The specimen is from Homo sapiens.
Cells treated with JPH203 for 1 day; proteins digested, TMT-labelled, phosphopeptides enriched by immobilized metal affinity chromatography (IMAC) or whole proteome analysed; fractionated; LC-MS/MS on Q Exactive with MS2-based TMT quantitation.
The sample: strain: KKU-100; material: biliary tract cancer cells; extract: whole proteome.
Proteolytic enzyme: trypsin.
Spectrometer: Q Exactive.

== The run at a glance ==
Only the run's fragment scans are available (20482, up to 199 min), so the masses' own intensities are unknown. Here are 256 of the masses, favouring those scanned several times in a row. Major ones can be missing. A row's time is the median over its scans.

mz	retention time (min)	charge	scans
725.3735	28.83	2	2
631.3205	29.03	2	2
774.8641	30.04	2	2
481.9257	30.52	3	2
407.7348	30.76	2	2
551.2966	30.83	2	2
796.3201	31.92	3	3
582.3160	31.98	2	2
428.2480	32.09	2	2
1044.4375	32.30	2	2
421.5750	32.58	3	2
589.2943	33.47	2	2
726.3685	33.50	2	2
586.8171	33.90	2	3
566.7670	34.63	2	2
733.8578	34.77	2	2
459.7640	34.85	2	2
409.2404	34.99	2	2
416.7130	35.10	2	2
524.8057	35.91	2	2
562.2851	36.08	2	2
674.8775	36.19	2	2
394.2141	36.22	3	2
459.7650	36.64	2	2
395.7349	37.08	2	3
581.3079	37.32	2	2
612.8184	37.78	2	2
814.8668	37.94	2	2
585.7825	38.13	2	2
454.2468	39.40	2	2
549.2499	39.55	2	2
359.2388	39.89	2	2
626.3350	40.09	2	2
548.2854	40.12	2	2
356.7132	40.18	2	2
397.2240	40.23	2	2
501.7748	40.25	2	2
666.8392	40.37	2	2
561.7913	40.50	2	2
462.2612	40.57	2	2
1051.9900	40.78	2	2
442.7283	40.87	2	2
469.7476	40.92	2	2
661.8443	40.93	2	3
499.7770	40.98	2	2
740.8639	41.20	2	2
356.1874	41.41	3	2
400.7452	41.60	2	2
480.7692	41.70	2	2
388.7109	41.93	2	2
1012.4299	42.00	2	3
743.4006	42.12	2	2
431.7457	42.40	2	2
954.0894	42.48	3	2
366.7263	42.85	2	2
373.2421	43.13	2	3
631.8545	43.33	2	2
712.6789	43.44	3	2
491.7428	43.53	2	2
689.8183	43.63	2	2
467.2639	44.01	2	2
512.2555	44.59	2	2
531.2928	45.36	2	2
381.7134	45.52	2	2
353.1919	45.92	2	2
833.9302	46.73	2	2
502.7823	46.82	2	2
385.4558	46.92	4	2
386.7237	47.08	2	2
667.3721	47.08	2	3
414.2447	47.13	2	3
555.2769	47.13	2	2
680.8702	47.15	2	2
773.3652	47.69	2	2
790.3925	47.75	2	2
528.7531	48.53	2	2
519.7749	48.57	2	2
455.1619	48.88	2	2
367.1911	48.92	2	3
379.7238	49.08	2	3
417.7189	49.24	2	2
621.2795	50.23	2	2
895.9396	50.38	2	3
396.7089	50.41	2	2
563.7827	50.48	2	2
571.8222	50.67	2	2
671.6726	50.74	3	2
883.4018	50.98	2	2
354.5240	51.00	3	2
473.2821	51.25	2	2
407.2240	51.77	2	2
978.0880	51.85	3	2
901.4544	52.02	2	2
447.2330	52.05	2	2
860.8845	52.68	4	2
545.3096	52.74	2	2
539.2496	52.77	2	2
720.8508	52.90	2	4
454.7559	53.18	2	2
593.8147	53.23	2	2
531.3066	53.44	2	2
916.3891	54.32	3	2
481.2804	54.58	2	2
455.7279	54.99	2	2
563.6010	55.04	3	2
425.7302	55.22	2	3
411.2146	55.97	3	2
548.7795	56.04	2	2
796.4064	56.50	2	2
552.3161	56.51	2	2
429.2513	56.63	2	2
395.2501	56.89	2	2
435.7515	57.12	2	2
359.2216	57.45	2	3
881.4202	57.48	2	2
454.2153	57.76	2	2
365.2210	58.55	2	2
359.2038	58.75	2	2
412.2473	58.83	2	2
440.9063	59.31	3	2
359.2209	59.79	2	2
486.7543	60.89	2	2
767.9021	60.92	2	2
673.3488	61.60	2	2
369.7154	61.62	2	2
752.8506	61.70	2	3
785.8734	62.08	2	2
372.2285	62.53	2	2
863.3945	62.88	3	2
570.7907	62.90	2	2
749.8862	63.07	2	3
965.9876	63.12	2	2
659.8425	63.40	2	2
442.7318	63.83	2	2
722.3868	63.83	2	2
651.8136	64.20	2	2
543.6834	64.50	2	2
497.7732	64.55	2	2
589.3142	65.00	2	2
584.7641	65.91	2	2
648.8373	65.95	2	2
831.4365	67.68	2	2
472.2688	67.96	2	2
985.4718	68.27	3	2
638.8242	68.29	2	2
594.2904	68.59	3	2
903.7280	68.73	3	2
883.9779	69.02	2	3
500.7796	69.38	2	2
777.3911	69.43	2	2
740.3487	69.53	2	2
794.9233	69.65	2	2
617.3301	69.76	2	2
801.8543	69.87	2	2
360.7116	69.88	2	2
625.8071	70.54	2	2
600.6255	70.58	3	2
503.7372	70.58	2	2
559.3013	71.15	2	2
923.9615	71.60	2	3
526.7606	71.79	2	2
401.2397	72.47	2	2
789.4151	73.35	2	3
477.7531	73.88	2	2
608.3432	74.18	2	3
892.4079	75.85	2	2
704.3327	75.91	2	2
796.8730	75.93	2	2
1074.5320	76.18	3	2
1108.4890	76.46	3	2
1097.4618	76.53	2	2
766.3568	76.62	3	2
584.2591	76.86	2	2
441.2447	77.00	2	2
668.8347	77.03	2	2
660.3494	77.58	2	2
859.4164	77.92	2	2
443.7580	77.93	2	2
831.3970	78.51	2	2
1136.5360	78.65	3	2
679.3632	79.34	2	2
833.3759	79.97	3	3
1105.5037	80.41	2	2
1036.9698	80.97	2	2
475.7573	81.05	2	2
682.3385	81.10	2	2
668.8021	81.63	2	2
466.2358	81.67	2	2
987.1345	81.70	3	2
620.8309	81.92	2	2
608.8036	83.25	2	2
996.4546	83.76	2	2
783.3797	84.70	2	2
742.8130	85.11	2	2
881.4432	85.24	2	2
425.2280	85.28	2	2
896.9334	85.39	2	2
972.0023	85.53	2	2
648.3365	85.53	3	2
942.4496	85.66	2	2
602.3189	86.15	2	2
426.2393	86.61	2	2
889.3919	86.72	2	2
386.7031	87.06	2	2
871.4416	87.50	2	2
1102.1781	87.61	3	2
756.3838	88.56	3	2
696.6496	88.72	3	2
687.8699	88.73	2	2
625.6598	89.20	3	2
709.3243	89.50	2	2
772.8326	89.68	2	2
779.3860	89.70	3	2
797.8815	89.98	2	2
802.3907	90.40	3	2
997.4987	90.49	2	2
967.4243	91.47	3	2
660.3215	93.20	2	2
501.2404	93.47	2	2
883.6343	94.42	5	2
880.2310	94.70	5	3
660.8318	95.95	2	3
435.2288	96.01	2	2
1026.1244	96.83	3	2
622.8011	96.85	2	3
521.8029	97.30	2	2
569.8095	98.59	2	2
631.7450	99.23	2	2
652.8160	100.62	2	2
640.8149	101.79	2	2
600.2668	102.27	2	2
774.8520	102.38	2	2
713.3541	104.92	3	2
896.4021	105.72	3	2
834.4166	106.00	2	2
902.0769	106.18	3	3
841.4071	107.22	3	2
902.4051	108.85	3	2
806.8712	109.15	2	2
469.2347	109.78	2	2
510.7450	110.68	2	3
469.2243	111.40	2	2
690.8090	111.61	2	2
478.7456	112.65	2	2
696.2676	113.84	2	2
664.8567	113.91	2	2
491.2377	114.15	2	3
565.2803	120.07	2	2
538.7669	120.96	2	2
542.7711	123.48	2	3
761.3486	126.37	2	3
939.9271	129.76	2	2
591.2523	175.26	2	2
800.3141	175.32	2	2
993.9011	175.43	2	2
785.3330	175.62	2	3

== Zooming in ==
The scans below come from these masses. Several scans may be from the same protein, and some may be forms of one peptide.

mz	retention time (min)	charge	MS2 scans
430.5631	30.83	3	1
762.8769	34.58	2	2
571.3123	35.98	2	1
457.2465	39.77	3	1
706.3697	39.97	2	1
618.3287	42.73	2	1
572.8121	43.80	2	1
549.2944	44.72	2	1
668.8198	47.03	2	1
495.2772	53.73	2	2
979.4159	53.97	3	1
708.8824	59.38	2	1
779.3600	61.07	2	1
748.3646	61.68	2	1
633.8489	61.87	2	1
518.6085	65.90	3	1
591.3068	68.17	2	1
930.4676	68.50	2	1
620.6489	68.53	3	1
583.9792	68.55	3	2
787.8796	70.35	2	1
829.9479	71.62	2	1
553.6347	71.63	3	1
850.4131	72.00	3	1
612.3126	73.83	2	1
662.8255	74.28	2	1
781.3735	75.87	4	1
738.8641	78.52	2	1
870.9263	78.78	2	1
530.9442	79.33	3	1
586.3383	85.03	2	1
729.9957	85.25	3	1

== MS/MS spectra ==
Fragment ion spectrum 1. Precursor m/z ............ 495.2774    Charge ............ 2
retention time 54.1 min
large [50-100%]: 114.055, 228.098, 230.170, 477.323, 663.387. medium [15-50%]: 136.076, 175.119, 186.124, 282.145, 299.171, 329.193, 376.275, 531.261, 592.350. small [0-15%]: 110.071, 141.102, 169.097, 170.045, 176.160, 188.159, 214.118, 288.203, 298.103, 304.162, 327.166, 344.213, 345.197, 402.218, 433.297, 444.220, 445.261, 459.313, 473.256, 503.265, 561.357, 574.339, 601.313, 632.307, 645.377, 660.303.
Possible peptides:
- (+42.01)-ANVADTK(+229.16) | secure
Labelled peaks: 114.055 (b1), 186.124 (internal NV-CO), 214.118 (internal NV), 228.098 (b2), 230.170 (whole tag), 299.171 (a3), 327.166 (b3), 376.275 (y1), 459.313 (y2-H2O), 477.323 (y2), 574.339 (y3-H2O), 592.350 (y3), 645.377 (y4-H2O), 663.387 (y4)

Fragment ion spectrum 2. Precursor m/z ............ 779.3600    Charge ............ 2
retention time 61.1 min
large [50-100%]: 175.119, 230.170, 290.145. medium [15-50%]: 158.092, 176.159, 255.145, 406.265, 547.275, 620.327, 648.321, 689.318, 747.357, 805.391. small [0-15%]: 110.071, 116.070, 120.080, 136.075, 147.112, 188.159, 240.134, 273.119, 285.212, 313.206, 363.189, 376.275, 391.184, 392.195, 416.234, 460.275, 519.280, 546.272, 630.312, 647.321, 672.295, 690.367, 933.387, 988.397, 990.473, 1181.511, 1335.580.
Possible peptides:
- (+229.16)-M(+15.99)FTEDQGVDDR | secure
Labelled peaks: 120.080 (F immonium), 158.092 (y1-NH3), 175.119 (y1), 230.170 (whole tag), 273.119 (y2-NH3), 290.145 (y2), 460.275 (b2-CH4SO), 672.295 (y6-NH3), 689.318 (y6), 690.367 (b4-CH4SO), 747.357 (parent-CH4SO^2), 805.391 (b5-CH4SO), 933.387 (y8), 990.473 (b7-CH4SO), 1181.511 (y10)

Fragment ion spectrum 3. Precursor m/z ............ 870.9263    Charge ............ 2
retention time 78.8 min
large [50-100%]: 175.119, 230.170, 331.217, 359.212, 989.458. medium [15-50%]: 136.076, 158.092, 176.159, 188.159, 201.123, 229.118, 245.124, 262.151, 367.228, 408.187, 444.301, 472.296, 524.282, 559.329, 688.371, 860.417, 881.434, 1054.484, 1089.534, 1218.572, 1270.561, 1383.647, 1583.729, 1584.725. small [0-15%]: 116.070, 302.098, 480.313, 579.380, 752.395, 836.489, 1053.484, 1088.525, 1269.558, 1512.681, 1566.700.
Possible peptides:
- (+229.16)-EISEGDEVEVYSR | secure
Labelled peaks: 136.076 (Y immonium), 158.092 (y1-NH3), 175.119 (y1), 201.123 (internal IS), 229.118 (internal EV), 230.170 (whole tag), 245.124 (y2-NH3), 262.151 (y2), 302.098 (internal EGD), 331.217 (a1), 359.212 (b1), 408.187 (y3-NH3), 444.301 (a2), 472.296 (b2), 524.282 (y4), 559.329 (b3), 688.371 (b4), 752.395 (y6), 860.417 (b6), 881.434 (y7), 989.458 (b7), 1053.484 (y9), 1088.525 (b8), 1269.558 (y11), 1270.561 (y11 M+1)

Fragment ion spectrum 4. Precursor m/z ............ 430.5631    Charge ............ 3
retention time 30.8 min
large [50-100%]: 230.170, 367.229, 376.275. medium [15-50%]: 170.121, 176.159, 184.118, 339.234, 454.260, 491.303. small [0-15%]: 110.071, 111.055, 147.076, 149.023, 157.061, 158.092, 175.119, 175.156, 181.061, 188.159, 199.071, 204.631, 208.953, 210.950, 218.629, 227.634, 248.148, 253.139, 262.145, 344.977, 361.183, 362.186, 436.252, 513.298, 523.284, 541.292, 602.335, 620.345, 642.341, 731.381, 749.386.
Possible peptides:
- (+229.16)-HSSEEDK(+229.16) | secure
Labelled peaks: 110.071 (H immonium), 184.118 (b1^2), 218.629 (b2-H2O^2), 227.634 (b2^2), 230.170 (whole tag), 262.145 (b3-H2O^2), 339.234 (a1), 367.229 (b1), 376.275 (y1), 436.252 (b2-H2O), 454.260 (b2), 491.303 (y2), 513.298 (a3), 523.284 (b3-H2O), 541.292 (b3), 602.335 (y3-H2O), 620.345 (y3), 731.381 (y4-H2O), 749.386 (y4)

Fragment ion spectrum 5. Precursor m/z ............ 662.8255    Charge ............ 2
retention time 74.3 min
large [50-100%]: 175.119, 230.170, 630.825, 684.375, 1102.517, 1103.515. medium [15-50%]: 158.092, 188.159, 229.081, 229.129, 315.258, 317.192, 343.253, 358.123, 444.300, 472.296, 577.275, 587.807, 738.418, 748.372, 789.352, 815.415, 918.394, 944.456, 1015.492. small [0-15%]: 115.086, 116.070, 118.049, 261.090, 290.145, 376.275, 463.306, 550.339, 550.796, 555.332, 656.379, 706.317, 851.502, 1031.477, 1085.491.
Possible peptides:
- (+229.16)-LEM(+15.99)EMEAAR | secure
Labelled peaks: 158.092 (y1-NH3), 175.119 (y1), 229.129 (y2-NH3), 230.170 (whole tag), 315.258 (a1), 317.192 (y3), 343.253 (b1), 444.300 (a2), 472.296 (b2), 555.332 (b3-CH4SO), 577.275 (y5), 630.825 (parent-CH4SO^2), 684.375 (b4-CH4SO), 706.317 (y6), 748.372 (b4), 789.352 (y7-CH4SO), 815.415 (b5-CH4SO), 918.394 (y8-CH4SO), 944.456 (b6-CH4SO), 1015.492 (b7-CH4SO)

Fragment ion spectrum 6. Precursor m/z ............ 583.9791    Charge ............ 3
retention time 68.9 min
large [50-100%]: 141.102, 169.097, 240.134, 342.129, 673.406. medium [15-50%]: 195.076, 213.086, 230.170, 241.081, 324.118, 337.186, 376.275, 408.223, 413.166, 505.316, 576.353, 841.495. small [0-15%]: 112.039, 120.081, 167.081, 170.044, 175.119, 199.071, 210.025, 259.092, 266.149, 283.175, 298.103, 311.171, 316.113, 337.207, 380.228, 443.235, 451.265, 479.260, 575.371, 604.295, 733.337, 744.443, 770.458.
Possible peptides:
- (+42.01)-SETAPAAPAAAPPAEK(+229.16) | probable
Labelled peaks: 230.170 (whole tag), 240.134 (internal APA), 241.081 (b2-H2O), 259.092 (b2), 266.149 (internal APP), 311.171 (internal APAA), 337.186 (internal PAAP), 337.207 (y4^2), 342.129 (b3-H2O), 376.275 (y1), 408.223 (internal PAAPA), 413.166 (b4-H2O), 479.260 (internal PAAPAA), 505.316 (y2), 576.353 (y3), 673.406 (y4), 770.458 (y5), 841.495 (y6)

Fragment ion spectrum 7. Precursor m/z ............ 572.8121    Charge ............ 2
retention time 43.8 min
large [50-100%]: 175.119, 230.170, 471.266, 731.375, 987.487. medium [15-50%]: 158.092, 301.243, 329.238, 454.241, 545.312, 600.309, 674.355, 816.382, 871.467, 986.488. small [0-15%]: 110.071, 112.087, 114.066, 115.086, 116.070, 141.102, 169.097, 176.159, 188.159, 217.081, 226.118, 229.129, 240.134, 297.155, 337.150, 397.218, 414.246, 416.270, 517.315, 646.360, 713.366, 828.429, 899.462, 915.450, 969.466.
Possible peptides:
- (+229.16)-VSEEGPAAR | secure
Labelled peaks: 112.087 (R-NH3 immonium), 141.102 (internal PA-CO), 158.092 (y1-NH3), 169.097 (internal PA), 175.119 (y1), 217.081 (internal SE), 226.118 (internal GPA), 229.129 (y2-NH3), 230.170 (whole tag), 240.134 (internal PAA), 297.155 (internal GPAA), 301.243 (a1), 329.238 (b1), 397.218 (y4-NH3), 414.246 (y4), 416.270 (b2), 454.241 (y5-NH3), 471.266 (y5), 517.315 (a3), 545.312 (b3), 600.309 (y6), 646.360 (a4), 674.355 (b4), 713.366 (b5-H2O), 731.375 (b5), 816.382 (y8), 828.429 (b6), 871.467 (a7), 899.462 (b7)

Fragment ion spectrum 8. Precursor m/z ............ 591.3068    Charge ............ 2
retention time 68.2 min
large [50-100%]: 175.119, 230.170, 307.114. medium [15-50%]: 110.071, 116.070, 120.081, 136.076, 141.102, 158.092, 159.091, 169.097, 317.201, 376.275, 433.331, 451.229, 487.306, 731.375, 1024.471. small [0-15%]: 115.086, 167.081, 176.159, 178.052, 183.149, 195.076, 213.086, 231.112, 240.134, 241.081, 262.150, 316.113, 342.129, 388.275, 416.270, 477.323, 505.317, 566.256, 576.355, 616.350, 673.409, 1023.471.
Possible peptides:
- (+229.16)-SVAEDFER | favoured
Labelled peaks: 120.081 (F immonium), 158.092 (y1-NH3), 175.119 (y1), 230.170 (whole tag), 316.113 (internal AED), 317.201 (b1), 388.275 (a2), 416.270 (b2), 451.229 (y3), 487.306 (b3), 566.256 (y4), 616.350 (b4), 731.375 (b5)

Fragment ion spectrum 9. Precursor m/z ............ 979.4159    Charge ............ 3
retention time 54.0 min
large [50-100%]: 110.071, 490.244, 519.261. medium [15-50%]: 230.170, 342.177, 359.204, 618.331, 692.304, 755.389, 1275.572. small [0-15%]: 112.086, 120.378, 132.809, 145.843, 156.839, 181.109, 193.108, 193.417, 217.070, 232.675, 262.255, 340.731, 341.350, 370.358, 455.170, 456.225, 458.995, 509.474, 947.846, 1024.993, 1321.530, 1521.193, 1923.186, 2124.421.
Possible peptides:
- (+229.16)-SSDVHSSGSSDAHMDASGPSDSDMPSR as its M+1 isotope | probable
Labelled peaks: 110.071 (H immonium), 112.086 (R-NH3 immonium), 230.170 (whole tag), 342.177 (y3-NH3), 359.204 (y3), 455.170 (internal DAHM), 456.225 (b7-H2O^2), 490.244 (y4), 519.261 (b3), 618.331 (b4), 692.304 (y6), 755.389 (b5), 1275.572 (b11), 1321.530 (y13)

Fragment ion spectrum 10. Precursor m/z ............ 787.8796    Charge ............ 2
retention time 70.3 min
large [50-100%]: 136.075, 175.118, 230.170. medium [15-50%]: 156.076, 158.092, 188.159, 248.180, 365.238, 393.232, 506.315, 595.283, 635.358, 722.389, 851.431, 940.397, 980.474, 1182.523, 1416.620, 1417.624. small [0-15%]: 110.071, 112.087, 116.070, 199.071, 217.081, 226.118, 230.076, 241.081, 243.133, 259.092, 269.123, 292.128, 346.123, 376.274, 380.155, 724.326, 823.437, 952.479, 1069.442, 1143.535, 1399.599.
Possible peptides:
- (+229.16)-YLESEEYQER | secure
Labelled peaks: 112.087 (R-NH3 immonium), 136.075 (Y immonium), 158.092 (y1-NH3), 175.118 (y1), 199.071 (internal ES-H2O), 217.081 (internal ES), 230.170 (whole tag), 241.081 (internal EE-H2O), 243.133 (internal LE), 259.092 (internal EE), 292.128 (internal YQ), 346.123 (internal ESE), 365.238 (a1), 393.232 (b1), 506.315 (b2), 595.283 (y4), 635.358 (b3), 722.389 (b4), 724.326 (y5), 823.437 (a5), 851.431 (b5), 940.397 (y7), 952.479 (a6), 980.474 (b6), 1069.442 (y8), 1143.535 (b7), 1182.523 (y9)

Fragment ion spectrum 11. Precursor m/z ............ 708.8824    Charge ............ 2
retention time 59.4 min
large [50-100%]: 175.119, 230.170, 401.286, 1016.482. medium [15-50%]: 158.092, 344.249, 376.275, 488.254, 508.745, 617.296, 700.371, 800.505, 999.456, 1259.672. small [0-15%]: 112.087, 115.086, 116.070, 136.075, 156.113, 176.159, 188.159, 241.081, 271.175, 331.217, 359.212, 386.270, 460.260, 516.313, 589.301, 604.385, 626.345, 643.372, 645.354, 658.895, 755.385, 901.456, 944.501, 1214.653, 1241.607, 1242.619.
Possible peptides:
- (+229.16)-RQEEEDLLR | probable
Labelled peaks: 112.087 (R-NH3 immonium), 158.092 (y1-NH3), 175.119 (y1), 230.170 (whole tag), 271.175 (y2-NH3), 386.270 (b1), 401.286 (y3), 508.745 (b6^2), 516.313 (y4), 626.345 (b3-NH3), 643.372 (b3), 645.354 (y5), 700.371 (parent-NH3^2), 755.385 (b4-NH3), 901.456 (b5), 999.456 (b6-NH3), 1016.482 (b6)

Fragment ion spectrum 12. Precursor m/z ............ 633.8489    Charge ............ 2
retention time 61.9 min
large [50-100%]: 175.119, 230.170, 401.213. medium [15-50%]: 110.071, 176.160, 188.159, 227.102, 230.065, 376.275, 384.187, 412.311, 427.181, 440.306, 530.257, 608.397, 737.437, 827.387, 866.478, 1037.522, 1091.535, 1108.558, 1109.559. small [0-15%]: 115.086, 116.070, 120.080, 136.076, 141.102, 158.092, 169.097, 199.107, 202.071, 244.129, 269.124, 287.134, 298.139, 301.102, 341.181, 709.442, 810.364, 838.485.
Possible peptides:
- (+229.16)-PLPAEEPER | secure
Labelled peaks: 141.102 (internal PA-CO), 158.092 (y1-NH3), 169.097 (internal PA), 175.119 (y1), 199.107 (internal EP-CO), 227.102 (internal EP), 230.170 (whole tag), 287.134 (y2-NH3), 298.139 (internal PAE), 384.187 (y3-NH3), 401.213 (y3), 412.311 (a2), 427.181 (internal PAEE), 440.306 (b2), 530.257 (y4), 608.397 (b4), 709.442 (a5), 737.437 (b5), 810.364 (y7-NH3), 827.387 (y7), 838.485 (a6), 866.478 (b6)

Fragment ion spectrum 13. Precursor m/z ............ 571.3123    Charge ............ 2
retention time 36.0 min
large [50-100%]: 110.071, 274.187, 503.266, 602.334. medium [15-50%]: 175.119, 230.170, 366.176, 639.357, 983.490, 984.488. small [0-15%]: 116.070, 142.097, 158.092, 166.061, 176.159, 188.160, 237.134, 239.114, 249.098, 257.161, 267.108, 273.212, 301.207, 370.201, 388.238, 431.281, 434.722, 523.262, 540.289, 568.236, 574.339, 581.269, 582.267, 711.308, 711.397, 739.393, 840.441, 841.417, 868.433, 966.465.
Possible peptides:
- (+229.16)-ASDVHEVR | secure
Labelled peaks: 110.071 (H immonium), 158.092 (y1-NH3), 175.119 (y1), 230.170 (whole tag), 237.134 (internal VH), 239.114 (internal HE-CO), 249.098 (internal HE-H2O), 257.161 (y2-NH3), 267.108 (internal HE), 273.212 (a1), 274.187 (y2), 301.207 (b1), 366.176 (internal VHE), 370.201 (b5^2), 388.238 (b2), 434.722 (b6^2), 503.266 (b3), 523.262 (y4-NH3), 540.289 (y4), 574.339 (a4), 602.334 (b4), 639.357 (y5), 711.397 (a5), 739.393 (b5), 840.441 (a6), 841.417 (y7), 868.433 (b6)

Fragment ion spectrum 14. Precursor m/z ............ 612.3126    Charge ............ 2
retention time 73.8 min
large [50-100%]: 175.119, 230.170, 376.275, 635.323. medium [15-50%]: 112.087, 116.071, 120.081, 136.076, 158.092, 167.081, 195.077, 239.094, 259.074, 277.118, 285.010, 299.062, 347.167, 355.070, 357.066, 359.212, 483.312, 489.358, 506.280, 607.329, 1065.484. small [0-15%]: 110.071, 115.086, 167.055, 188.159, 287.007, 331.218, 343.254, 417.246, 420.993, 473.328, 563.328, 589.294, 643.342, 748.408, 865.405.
Possible peptides:
- (+229.16)-EFEIEGDR | probable
Labelled peaks: 112.087 (R-NH3 immonium), 120.081 (F immonium), 158.092 (y1-NH3), 175.119 (y1), 230.170 (whole tag), 331.218 (a1), 347.167 (y3), 359.212 (b1), 506.280 (b2), 589.294 (y5), 607.329 (a3), 635.323 (b3), 748.408 (b4), 865.405 (y7)

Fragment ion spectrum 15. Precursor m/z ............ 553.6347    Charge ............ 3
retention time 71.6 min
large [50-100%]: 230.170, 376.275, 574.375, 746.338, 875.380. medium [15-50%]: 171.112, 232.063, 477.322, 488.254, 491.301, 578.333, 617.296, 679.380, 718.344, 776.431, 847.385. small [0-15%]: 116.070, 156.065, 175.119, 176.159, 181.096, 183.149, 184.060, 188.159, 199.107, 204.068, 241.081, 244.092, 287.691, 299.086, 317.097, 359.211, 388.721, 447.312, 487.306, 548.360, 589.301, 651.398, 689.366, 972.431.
Possible peptides:
- (+229.16)-EEEEEPLPTK(+229.16) | secure
Labelled peaks: 171.112 (internal PT-CO), 181.096 (internal PT-H2O), 199.107 (internal PT), 230.170 (whole tag), 287.691 (y3^2), 359.211 (b1), 376.275 (y1), 477.322 (y2), 488.254 (b2), 574.375 (y3), 589.301 (a3), 617.296 (b3), 718.344 (a4), 746.338 (b4), 847.385 (a5), 875.380 (b5), 972.431 (b6)

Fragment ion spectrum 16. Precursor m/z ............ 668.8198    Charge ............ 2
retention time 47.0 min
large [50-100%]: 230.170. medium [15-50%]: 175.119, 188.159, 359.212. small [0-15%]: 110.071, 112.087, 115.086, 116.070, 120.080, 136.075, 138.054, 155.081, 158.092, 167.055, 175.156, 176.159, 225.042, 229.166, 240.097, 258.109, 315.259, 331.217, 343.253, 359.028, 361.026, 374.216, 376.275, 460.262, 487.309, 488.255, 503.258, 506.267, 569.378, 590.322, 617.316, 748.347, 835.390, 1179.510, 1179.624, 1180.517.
Possible peptides: not identified

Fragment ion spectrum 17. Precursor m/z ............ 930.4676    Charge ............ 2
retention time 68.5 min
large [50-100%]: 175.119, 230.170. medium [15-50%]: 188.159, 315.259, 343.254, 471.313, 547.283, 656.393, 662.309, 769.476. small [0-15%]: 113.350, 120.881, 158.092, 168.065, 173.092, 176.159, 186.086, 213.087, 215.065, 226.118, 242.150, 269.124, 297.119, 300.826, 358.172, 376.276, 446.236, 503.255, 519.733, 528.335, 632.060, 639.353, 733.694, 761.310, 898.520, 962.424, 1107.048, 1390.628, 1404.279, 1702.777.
Possible peptides:
- (+229.16)-LQGQLEQGDDTAAER | secure
Labelled peaks: 158.092 (y1-NH3), 173.092 (internal TA), 175.119 (y1), 186.086 (internal QG), 230.170 (whole tag), 242.150 (internal QL), 315.259 (a1), 343.254 (b1), 358.172 (y3-NH3), 446.236 (y4), 471.313 (b2), 528.335 (b3), 547.283 (y5), 656.393 (b4), 662.309 (y6), 769.476 (b5), 898.520 (b6), 962.424 (y9)

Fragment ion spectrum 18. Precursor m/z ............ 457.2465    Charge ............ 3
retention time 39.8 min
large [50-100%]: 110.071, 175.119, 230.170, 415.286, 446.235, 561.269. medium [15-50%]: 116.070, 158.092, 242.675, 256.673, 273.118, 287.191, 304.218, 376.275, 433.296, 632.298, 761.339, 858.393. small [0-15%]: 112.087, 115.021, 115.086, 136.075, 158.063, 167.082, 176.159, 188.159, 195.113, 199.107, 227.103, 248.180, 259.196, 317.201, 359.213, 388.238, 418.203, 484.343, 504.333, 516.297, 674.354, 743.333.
Possible peptides:
- GK(+229.16)PPEADGVDR | secure
Labelled peaks: 112.087 (R-NH3 immonium), 158.092 (y1-NH3), 175.119 (y1), 195.113 (y3^2), 199.107 (internal PE-CO), 227.103 (internal PE), 230.170 (whole tag), 256.673 (b3^2), 273.118 (y2-NH3), 415.286 (b2), 446.235 (y4), 484.343 (a3), 632.298 (y6), 743.333 (y7-H2O), 761.339 (y7), 858.393 (y8)

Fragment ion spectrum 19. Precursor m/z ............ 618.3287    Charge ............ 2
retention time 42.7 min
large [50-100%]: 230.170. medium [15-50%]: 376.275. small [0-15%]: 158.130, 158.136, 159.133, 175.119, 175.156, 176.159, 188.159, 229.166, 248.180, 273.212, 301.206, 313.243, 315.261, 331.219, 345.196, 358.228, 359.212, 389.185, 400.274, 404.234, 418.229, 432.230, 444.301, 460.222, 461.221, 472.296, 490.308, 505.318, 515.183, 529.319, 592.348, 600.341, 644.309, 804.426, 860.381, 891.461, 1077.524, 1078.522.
Possible peptides:
- (+229.16)-DSPDSEK(+229.16) | secure
Labelled peaks: 230.170 (whole tag), 345.196 (b1), 376.275 (y1), 404.234 (a2), 432.230 (b2), 505.318 (y2), 592.348 (y3), 644.309 (b4), 804.426 (y5), 860.381 (b6), 891.461 (y6)

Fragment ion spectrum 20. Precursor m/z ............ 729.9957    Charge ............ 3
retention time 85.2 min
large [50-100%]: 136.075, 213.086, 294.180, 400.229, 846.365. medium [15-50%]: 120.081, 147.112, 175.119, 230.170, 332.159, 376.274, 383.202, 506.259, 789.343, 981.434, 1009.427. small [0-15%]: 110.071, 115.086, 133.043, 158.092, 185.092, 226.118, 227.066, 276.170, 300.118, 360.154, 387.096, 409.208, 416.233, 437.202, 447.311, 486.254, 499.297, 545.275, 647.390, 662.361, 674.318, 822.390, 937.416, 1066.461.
Possible peptides:
- (+229.16)-GEEEDGYIEDC(+57.02)YVPQR | secure
Labelled peaks: 133.043 (C(cam) immonium), 136.075 (Y immonium), 158.092 (y1-NH3), 175.119 (y1), 226.118 (internal PQ), 230.170 (whole tag), 383.202 (y3-NH3), 400.229 (y3), 416.233 (b2), 499.297 (y4), 545.275 (b3), 662.361 (y5), 674.318 (b4), 789.343 (b5), 822.390 (y6), 846.365 (b6), 937.416 (y7), 981.434 (a7), 1009.427 (b7), 1066.461 (y8)

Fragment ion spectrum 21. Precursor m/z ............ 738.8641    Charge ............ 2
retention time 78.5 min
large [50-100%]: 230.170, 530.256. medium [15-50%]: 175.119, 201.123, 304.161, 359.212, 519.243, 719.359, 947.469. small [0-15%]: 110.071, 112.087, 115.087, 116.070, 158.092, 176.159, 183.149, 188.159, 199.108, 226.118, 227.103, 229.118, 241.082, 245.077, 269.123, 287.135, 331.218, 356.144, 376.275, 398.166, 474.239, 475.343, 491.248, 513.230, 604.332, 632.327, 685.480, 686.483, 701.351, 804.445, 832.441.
Possible peptides:
- (+229.16)-EC(+57.02)LSLDPEER | secure
Labelled peaks: 112.087 (R-NH3 immonium), 158.092 (y1-NH3), 175.119 (y1), 199.108 (internal PE-CO), 201.123 (internal LS), 227.103 (internal PE), 229.118 (internal LD), 230.170 (whole tag), 287.135 (y2-NH3), 304.161 (y2), 331.218 (a1), 356.144 (internal PEE), 359.212 (b1), 474.239 (internal C(+57.02)LSL), 491.248 (a2), 513.230 (y4-NH3), 519.243 (b2), 530.256 (y4), 604.332 (a3), 632.327 (b3), 701.351 (b4-H2O), 719.359 (b4), 804.445 (a5), 832.441 (b5), 947.469 (b6)

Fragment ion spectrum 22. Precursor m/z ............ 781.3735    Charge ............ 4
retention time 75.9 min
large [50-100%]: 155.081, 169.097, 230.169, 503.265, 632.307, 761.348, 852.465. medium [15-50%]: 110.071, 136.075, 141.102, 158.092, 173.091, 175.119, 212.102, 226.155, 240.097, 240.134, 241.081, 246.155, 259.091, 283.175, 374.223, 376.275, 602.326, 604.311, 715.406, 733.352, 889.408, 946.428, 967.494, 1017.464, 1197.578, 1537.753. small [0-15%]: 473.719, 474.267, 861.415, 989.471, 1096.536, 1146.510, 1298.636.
Possible peptides:
- (+229.16)-SGEEEQGAEEGPGVPAATTEDHIQVEAR | secure
Labelled peaks: 110.071 (H immonium), 141.102 (internal PA-CO), 155.081 (internal GP), 158.092 (y1-NH3), 169.097 (internal PA), 173.091 (internal AT), 175.119 (y1), 212.102 (internal GPG), 230.169 (whole tag), 240.134 (internal PAA), 241.081 (internal EE-H2O), 246.155 (y2), 259.091 (internal EE), 374.223 (b2), 474.267 (y4), 503.265 (b3), 602.326 (y5), 604.311 (a4), 632.307 (b4), 715.406 (y6), 733.352 (a5), 761.348 (b5), 852.465 (y7), 861.415 (a6), 889.408 (b6), 946.428 (b7), 967.494 (y8), 989.471 (a8), 1017.464 (b8), 1096.536 (y9), 1146.510 (b9), 1197.578 (y10), 1298.636 (y11), 1537.753 (y14)

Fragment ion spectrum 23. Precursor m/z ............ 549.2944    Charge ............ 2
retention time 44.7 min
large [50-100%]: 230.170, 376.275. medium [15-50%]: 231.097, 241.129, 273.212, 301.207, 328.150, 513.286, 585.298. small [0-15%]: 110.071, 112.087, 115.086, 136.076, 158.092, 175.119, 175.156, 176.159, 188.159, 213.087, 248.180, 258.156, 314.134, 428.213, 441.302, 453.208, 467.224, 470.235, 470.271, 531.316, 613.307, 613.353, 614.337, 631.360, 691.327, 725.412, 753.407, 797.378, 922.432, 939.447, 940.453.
Possible peptides:
- (+229.16)-APDTRPPD | secure
Labelled peaks: 112.087 (R-NH3 immonium), 213.087 (y2-H2O), 230.170 (whole tag), 231.097 (y2), 258.156 (internal TR), 273.212 (a1), 301.207 (b1), 314.134 (internal PDT), 328.150 (y3), 467.224 (y4-NH3), 470.235 (internal PDTR), 513.286 (b3), 585.298 (y5), 614.337 (b4), 753.407 (b5-NH3), 797.378 (y7)

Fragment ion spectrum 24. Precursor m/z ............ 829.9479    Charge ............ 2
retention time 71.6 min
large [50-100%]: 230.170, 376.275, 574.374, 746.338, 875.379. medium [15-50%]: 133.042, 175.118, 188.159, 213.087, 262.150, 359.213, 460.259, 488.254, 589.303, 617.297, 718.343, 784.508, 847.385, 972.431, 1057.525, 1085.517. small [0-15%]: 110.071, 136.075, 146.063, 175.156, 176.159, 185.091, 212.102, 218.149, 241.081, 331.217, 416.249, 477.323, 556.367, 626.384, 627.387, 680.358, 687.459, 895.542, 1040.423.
Same neutral mass as scan 15, at another charge and at about the same time. Recurring here: that scan's b2, b3, b4, b5, b6, y1, y2 and y3.
Possible peptides:
- (+229.16)-EEEEEPLPTK(+229.16) | secure
Labelled peaks: 230.170 (whole tag), 331.217 (a1), 359.213 (b1), 376.275 (y1), 460.259 (a2), 477.323 (y2), 488.254 (b2), 556.367 (y3-H2O), 574.374 (y3), 589.303 (a3), 617.297 (b3), 687.459 (y4), 718.343 (a4), 746.338 (b4), 784.508 (y5), 847.385 (a5), 875.379 (b5), 895.542 (y6-H2O), 972.431 (b6), 1057.525 (a7), 1085.517 (b7)

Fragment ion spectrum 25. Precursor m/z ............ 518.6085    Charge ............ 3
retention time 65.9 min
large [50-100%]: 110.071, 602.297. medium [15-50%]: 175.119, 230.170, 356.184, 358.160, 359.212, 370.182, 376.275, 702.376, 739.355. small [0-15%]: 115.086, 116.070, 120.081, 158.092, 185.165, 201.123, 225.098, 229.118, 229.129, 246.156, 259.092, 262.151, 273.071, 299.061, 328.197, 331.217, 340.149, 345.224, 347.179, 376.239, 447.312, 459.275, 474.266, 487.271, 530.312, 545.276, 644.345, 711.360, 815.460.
Possible peptides:
- (+229.16)-EQDHLVEEVAR | secure
Labelled peaks: 110.071 (H immonium), 158.092 (y1-NH3), 175.119 (y1), 201.123 (internal VE-CO), 229.118 (internal VE), 229.129 (y2-NH3), 230.170 (whole tag), 246.156 (y2), 259.092 (internal EE), 328.197 (y3-NH3), 331.217 (a1), 340.149 (internal VEE-H2O), 345.224 (y3), 358.160 (internal VEE), 359.212 (b1), 370.182 (b4^2), 459.275 (a2), 474.266 (y4), 487.271 (b2), 602.297 (b3), 702.376 (y6), 711.360 (a4), 739.355 (b4), 815.460 (y7)

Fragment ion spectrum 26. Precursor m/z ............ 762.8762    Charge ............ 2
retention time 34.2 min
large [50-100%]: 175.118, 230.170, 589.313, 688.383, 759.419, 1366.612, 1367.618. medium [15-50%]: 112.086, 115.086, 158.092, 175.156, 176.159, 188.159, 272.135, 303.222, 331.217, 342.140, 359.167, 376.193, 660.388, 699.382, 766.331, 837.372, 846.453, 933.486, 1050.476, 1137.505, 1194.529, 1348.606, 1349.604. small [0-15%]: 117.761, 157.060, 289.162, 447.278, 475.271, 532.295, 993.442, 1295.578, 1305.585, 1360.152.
Possible peptides:
- (+229.16)-TGSGGVASSSESNR | secure
Labelled peaks: 112.086 (R-NH3 immonium), 158.092 (y1-NH3), 175.118 (y1), 230.170 (whole tag), 272.135 (y2-NH3), 289.162 (y2), 303.222 (a1), 331.217 (b1), 359.167 (y3-NH3), 376.193 (y3), 447.278 (a3), 475.271 (b3), 532.295 (b4), 589.313 (b5), 660.388 (a6), 688.383 (b6), 759.419 (b7), 766.331 (y7), 837.372 (y8), 846.453 (b8), 933.486 (b9), 1050.476 (y11), 1137.505 (y12), 1194.529 (y13)

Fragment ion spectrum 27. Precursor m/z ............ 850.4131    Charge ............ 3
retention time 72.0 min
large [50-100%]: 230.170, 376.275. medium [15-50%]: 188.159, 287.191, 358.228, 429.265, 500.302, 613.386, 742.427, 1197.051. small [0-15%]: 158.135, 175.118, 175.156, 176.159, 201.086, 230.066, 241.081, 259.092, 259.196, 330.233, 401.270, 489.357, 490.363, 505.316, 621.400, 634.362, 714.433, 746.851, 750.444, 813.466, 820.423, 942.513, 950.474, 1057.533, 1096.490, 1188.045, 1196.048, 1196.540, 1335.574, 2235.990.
Possible peptides:
- (+229.16)-GAAAIEAEDREEEEGEEEK(+229.16) | secure
Labelled peaks: 201.086 (internal EA), 230.170 (whole tag), 241.081 (internal EE-H2O), 259.092 (internal EE), 259.196 (a1), 287.191 (b1), 330.233 (a2), 358.228 (b2), 376.275 (y1), 401.270 (a3), 429.265 (b3), 500.302 (b4), 505.316 (y2), 613.386 (b5), 634.362 (y3), 714.433 (a6), 742.427 (b6), 746.851 (y10^2), 813.466 (b7), 820.423 (y5), 942.513 (b8), 1057.533 (b9)

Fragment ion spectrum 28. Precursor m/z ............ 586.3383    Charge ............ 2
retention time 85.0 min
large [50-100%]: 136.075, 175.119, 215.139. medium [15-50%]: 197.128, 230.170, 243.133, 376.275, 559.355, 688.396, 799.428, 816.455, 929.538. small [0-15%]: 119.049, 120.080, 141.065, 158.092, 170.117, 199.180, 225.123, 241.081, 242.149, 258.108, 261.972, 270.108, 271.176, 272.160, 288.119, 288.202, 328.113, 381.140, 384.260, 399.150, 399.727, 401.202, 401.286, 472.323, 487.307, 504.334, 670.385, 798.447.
Possible peptides: unidentified

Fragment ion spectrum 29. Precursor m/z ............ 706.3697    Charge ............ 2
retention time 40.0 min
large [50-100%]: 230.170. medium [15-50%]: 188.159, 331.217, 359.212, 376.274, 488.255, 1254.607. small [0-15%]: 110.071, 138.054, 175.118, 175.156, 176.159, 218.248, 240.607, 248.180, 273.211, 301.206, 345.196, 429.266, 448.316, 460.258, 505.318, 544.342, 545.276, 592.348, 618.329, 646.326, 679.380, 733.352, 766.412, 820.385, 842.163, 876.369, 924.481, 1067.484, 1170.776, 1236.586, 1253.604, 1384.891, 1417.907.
Possible peptides:
- (+229.16)-EEGTSSSEK(+229.16) | secure
Labelled peaks: 230.170 (whole tag), 331.217 (a1), 359.212 (b1), 376.274 (y1), 460.258 (a2), 488.255 (b2), 505.318 (y2), 545.276 (b3), 592.348 (y3), 618.329 (a4), 646.326 (b4), 679.380 (y4), 733.352 (b5), 766.412 (y5), 820.385 (b6), 924.481 (y7)

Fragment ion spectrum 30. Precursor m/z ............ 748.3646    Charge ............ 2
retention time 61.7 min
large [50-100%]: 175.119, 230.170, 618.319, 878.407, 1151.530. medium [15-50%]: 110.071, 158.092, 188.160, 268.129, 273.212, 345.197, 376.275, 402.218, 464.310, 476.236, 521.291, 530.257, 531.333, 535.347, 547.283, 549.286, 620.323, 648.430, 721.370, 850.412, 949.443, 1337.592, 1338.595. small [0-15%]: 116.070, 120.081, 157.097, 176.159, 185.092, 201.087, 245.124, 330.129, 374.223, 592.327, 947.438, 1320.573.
Possible peptides:
- (+229.16)-DGFAEEAPSTSR | secure
Labelled peaks: 120.081 (F immonium), 157.097 (internal PS-CO), 158.092 (y1-NH3), 175.119 (y1), 185.092 (internal PS), 201.087 (internal AE), 230.170 (whole tag), 245.124 (y2-NH3), 330.129 (internal AEE), 345.197 (b1), 374.223 (a2), 402.218 (b2), 521.291 (a3), 530.257 (y5-NH3), 547.283 (y5), 549.286 (b3), 592.327 (a4), 618.319 (y6), 620.323 (b4), 850.412 (a6), 878.407 (b6), 947.438 (y9), 949.443 (b7), 1151.530 (y11)

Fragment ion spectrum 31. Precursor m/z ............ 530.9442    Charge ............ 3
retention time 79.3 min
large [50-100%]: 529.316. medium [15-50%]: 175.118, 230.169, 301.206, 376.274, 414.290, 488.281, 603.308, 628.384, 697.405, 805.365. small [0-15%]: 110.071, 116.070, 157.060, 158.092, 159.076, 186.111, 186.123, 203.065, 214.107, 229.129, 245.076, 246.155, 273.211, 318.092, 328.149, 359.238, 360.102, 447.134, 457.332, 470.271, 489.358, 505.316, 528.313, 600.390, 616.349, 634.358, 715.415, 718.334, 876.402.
Possible peptides:
- (+229.16)-ALDVSASDDEIAR | secure
Labelled peaks: 158.092 (y1-NH3), 159.076 (internal SA), 175.118 (y1), 203.065 (internal SD), 229.129 (y2-NH3), 230.169 (whole tag), 245.076 (internal DE), 246.155 (y2), 273.211 (a1), 301.206 (b1), 318.092 (internal SDD), 359.238 (y3), 360.102 (internal DDE), 414.290 (b2), 447.134 (internal SDDE), 470.271 (y4-H2O), 488.281 (y4), 529.316 (b3), 600.390 (a4), 603.308 (y5), 628.384 (b4), 697.405 (b5-H2O), 715.415 (b5), 718.334 (y6), 805.365 (y7), 876.402 (y8)

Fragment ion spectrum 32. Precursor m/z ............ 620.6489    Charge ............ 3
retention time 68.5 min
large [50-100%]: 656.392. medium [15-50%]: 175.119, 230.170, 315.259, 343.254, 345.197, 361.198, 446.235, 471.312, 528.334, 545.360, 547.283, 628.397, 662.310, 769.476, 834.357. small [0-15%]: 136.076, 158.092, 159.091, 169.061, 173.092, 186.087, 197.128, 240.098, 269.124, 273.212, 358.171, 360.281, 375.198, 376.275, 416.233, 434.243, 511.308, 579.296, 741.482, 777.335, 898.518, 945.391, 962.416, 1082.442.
Same neutral mass as scan 17, at another charge and at about the same time. Recurring here: that scan's b4, b5, b6, y1, y4, y5, y6 and y9.
Possible peptides:
- (+229.16)-LQGQLEQGDDTAAER | secure
Labelled peaks: 158.092 (y1-NH3), 173.092 (internal TA), 175.119 (y1), 186.087 (internal QG), 230.170 (whole tag), 315.259 (a1), 343.254 (b1), 358.171 (y3-NH3), 375.198 (y3), 446.235 (y4), 471.312 (b2), 511.308 (b3-NH3), 528.334 (b3), 547.283 (y5), 628.397 (a4), 656.392 (b4), 662.310 (y6), 741.482 (a5), 769.476 (b5), 777.335 (y7), 834.357 (y8), 898.518 (b6), 945.391 (y9-NH3), 962.416 (y9)

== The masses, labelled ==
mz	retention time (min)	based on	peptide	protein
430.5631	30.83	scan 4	(+229.16)-HSSEEDK(+229.16)	PRP4K
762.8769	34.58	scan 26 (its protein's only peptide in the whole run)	(+229.16)-TGSGGVASSSESNR	SF3A2 (rests on one peptide)
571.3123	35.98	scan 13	(+229.16)-ASDVHEVR	PKM
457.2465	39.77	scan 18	GK(+229.16)PPEADGVDR	TJP1
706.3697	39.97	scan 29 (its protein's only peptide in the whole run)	(+229.16)-EEGTSSSEK(+229.16)	ATRX (rests on one peptide)
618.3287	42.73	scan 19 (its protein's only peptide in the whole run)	(+229.16)-DSPDSEK(+229.16)	PKP3 (rests on one peptide)
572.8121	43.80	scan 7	(+229.16)-VSEEGPAAR	SCRIB
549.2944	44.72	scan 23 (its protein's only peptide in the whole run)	(+229.16)-APDTRPPD	TMEM51 (rests on one peptide)
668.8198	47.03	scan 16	no label	-
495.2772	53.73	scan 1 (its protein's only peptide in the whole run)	(+42.01)-ANVADTK(+229.16)	DNAJA2 (rests on one peptide)
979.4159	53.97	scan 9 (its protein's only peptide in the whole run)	(+229.16)-SSDVHSSGSSDAHMDASGPSDSDMPSR as its M+1 isotope	U2SURP (rests on one peptide)
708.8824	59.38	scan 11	(+229.16)-RQEEEDLLR	IKBIP
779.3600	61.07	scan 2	(+229.16)-M(+15.99)FTEDQGVDDR	SP100
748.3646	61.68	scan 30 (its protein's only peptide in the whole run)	(+229.16)-DGFAEEAPSTSR	NSMCE3 (rests on one peptide)
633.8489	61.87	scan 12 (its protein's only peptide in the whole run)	(+229.16)-PLPAEEPER	DNMT1 (rests on one peptide)
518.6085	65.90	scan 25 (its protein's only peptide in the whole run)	(+229.16)-EQDHLVEEVAR	HAUS6 (rests on one peptide)
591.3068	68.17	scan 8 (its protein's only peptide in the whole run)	(+229.16)-SVAEDFER (uncertain)	B3GNT9, if the peptide is right (rests on one peptide)
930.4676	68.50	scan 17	(+229.16)-LQGQLEQGDDTAAER	ABCF1
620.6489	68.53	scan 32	(+229.16)-LQGQLEQGDDTAAER	ABCF1
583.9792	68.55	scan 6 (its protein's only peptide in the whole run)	(+42.01)-SETAPAAPAAAPPAEK(+229.16)	H1-2 (rests on one peptide)
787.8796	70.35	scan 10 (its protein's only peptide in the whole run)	(+229.16)-YLESEEYQER	MRPS18B (rests on one peptide)
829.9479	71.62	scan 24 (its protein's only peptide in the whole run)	(+229.16)-EEEEEPLPTK(+229.16)	ANTXR2 (rests on one peptide)
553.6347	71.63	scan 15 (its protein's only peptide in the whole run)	(+229.16)-EEEEEPLPTK(+229.16)	ANTXR2 (rests on one peptide)
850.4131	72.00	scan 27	(+229.16)-GAAAIEAEDREEEEGEEEK(+229.16)	PIEZO1
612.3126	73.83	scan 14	(+229.16)-EFEIEGDR	SP100
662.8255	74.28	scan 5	(+229.16)-LEM(+15.99)EMEAAR	NONO
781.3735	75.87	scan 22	(+229.16)-SGEEEQGAEEGPGVPAATTEDHIQVEAR	PIEZO1
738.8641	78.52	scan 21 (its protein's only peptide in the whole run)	(+229.16)-EC(+57.02)LSLDPEER	NCOA7 (rests on one peptide)
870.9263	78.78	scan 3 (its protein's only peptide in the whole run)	(+229.16)-EISEGDEVEVYSR	FXR1 (rests on one peptide)
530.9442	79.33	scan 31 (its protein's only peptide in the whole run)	(+229.16)-ALDVSASDDEIAR	APEH (rests on one peptide)
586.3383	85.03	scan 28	no label	-
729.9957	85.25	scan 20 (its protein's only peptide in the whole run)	(+229.16)-GEEEDGYIEDC(+57.02)YVPQR	MACF1 (rests on one peptide)

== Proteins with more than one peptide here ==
- Scans 2 and 14: 2 peptides of Nuclear autoantigen Sp-100 (SP100, P23497). These scans cover residues 37-47 and 642-649 of its 879 residues.
- Scans 22 and 27: 2 peptides of Piezo-type mechanosensitive ion channel component 1 (PIEZO1, Q92508). These scans cover residues 1820-1847 and 1885-1903 of its 2521 residues.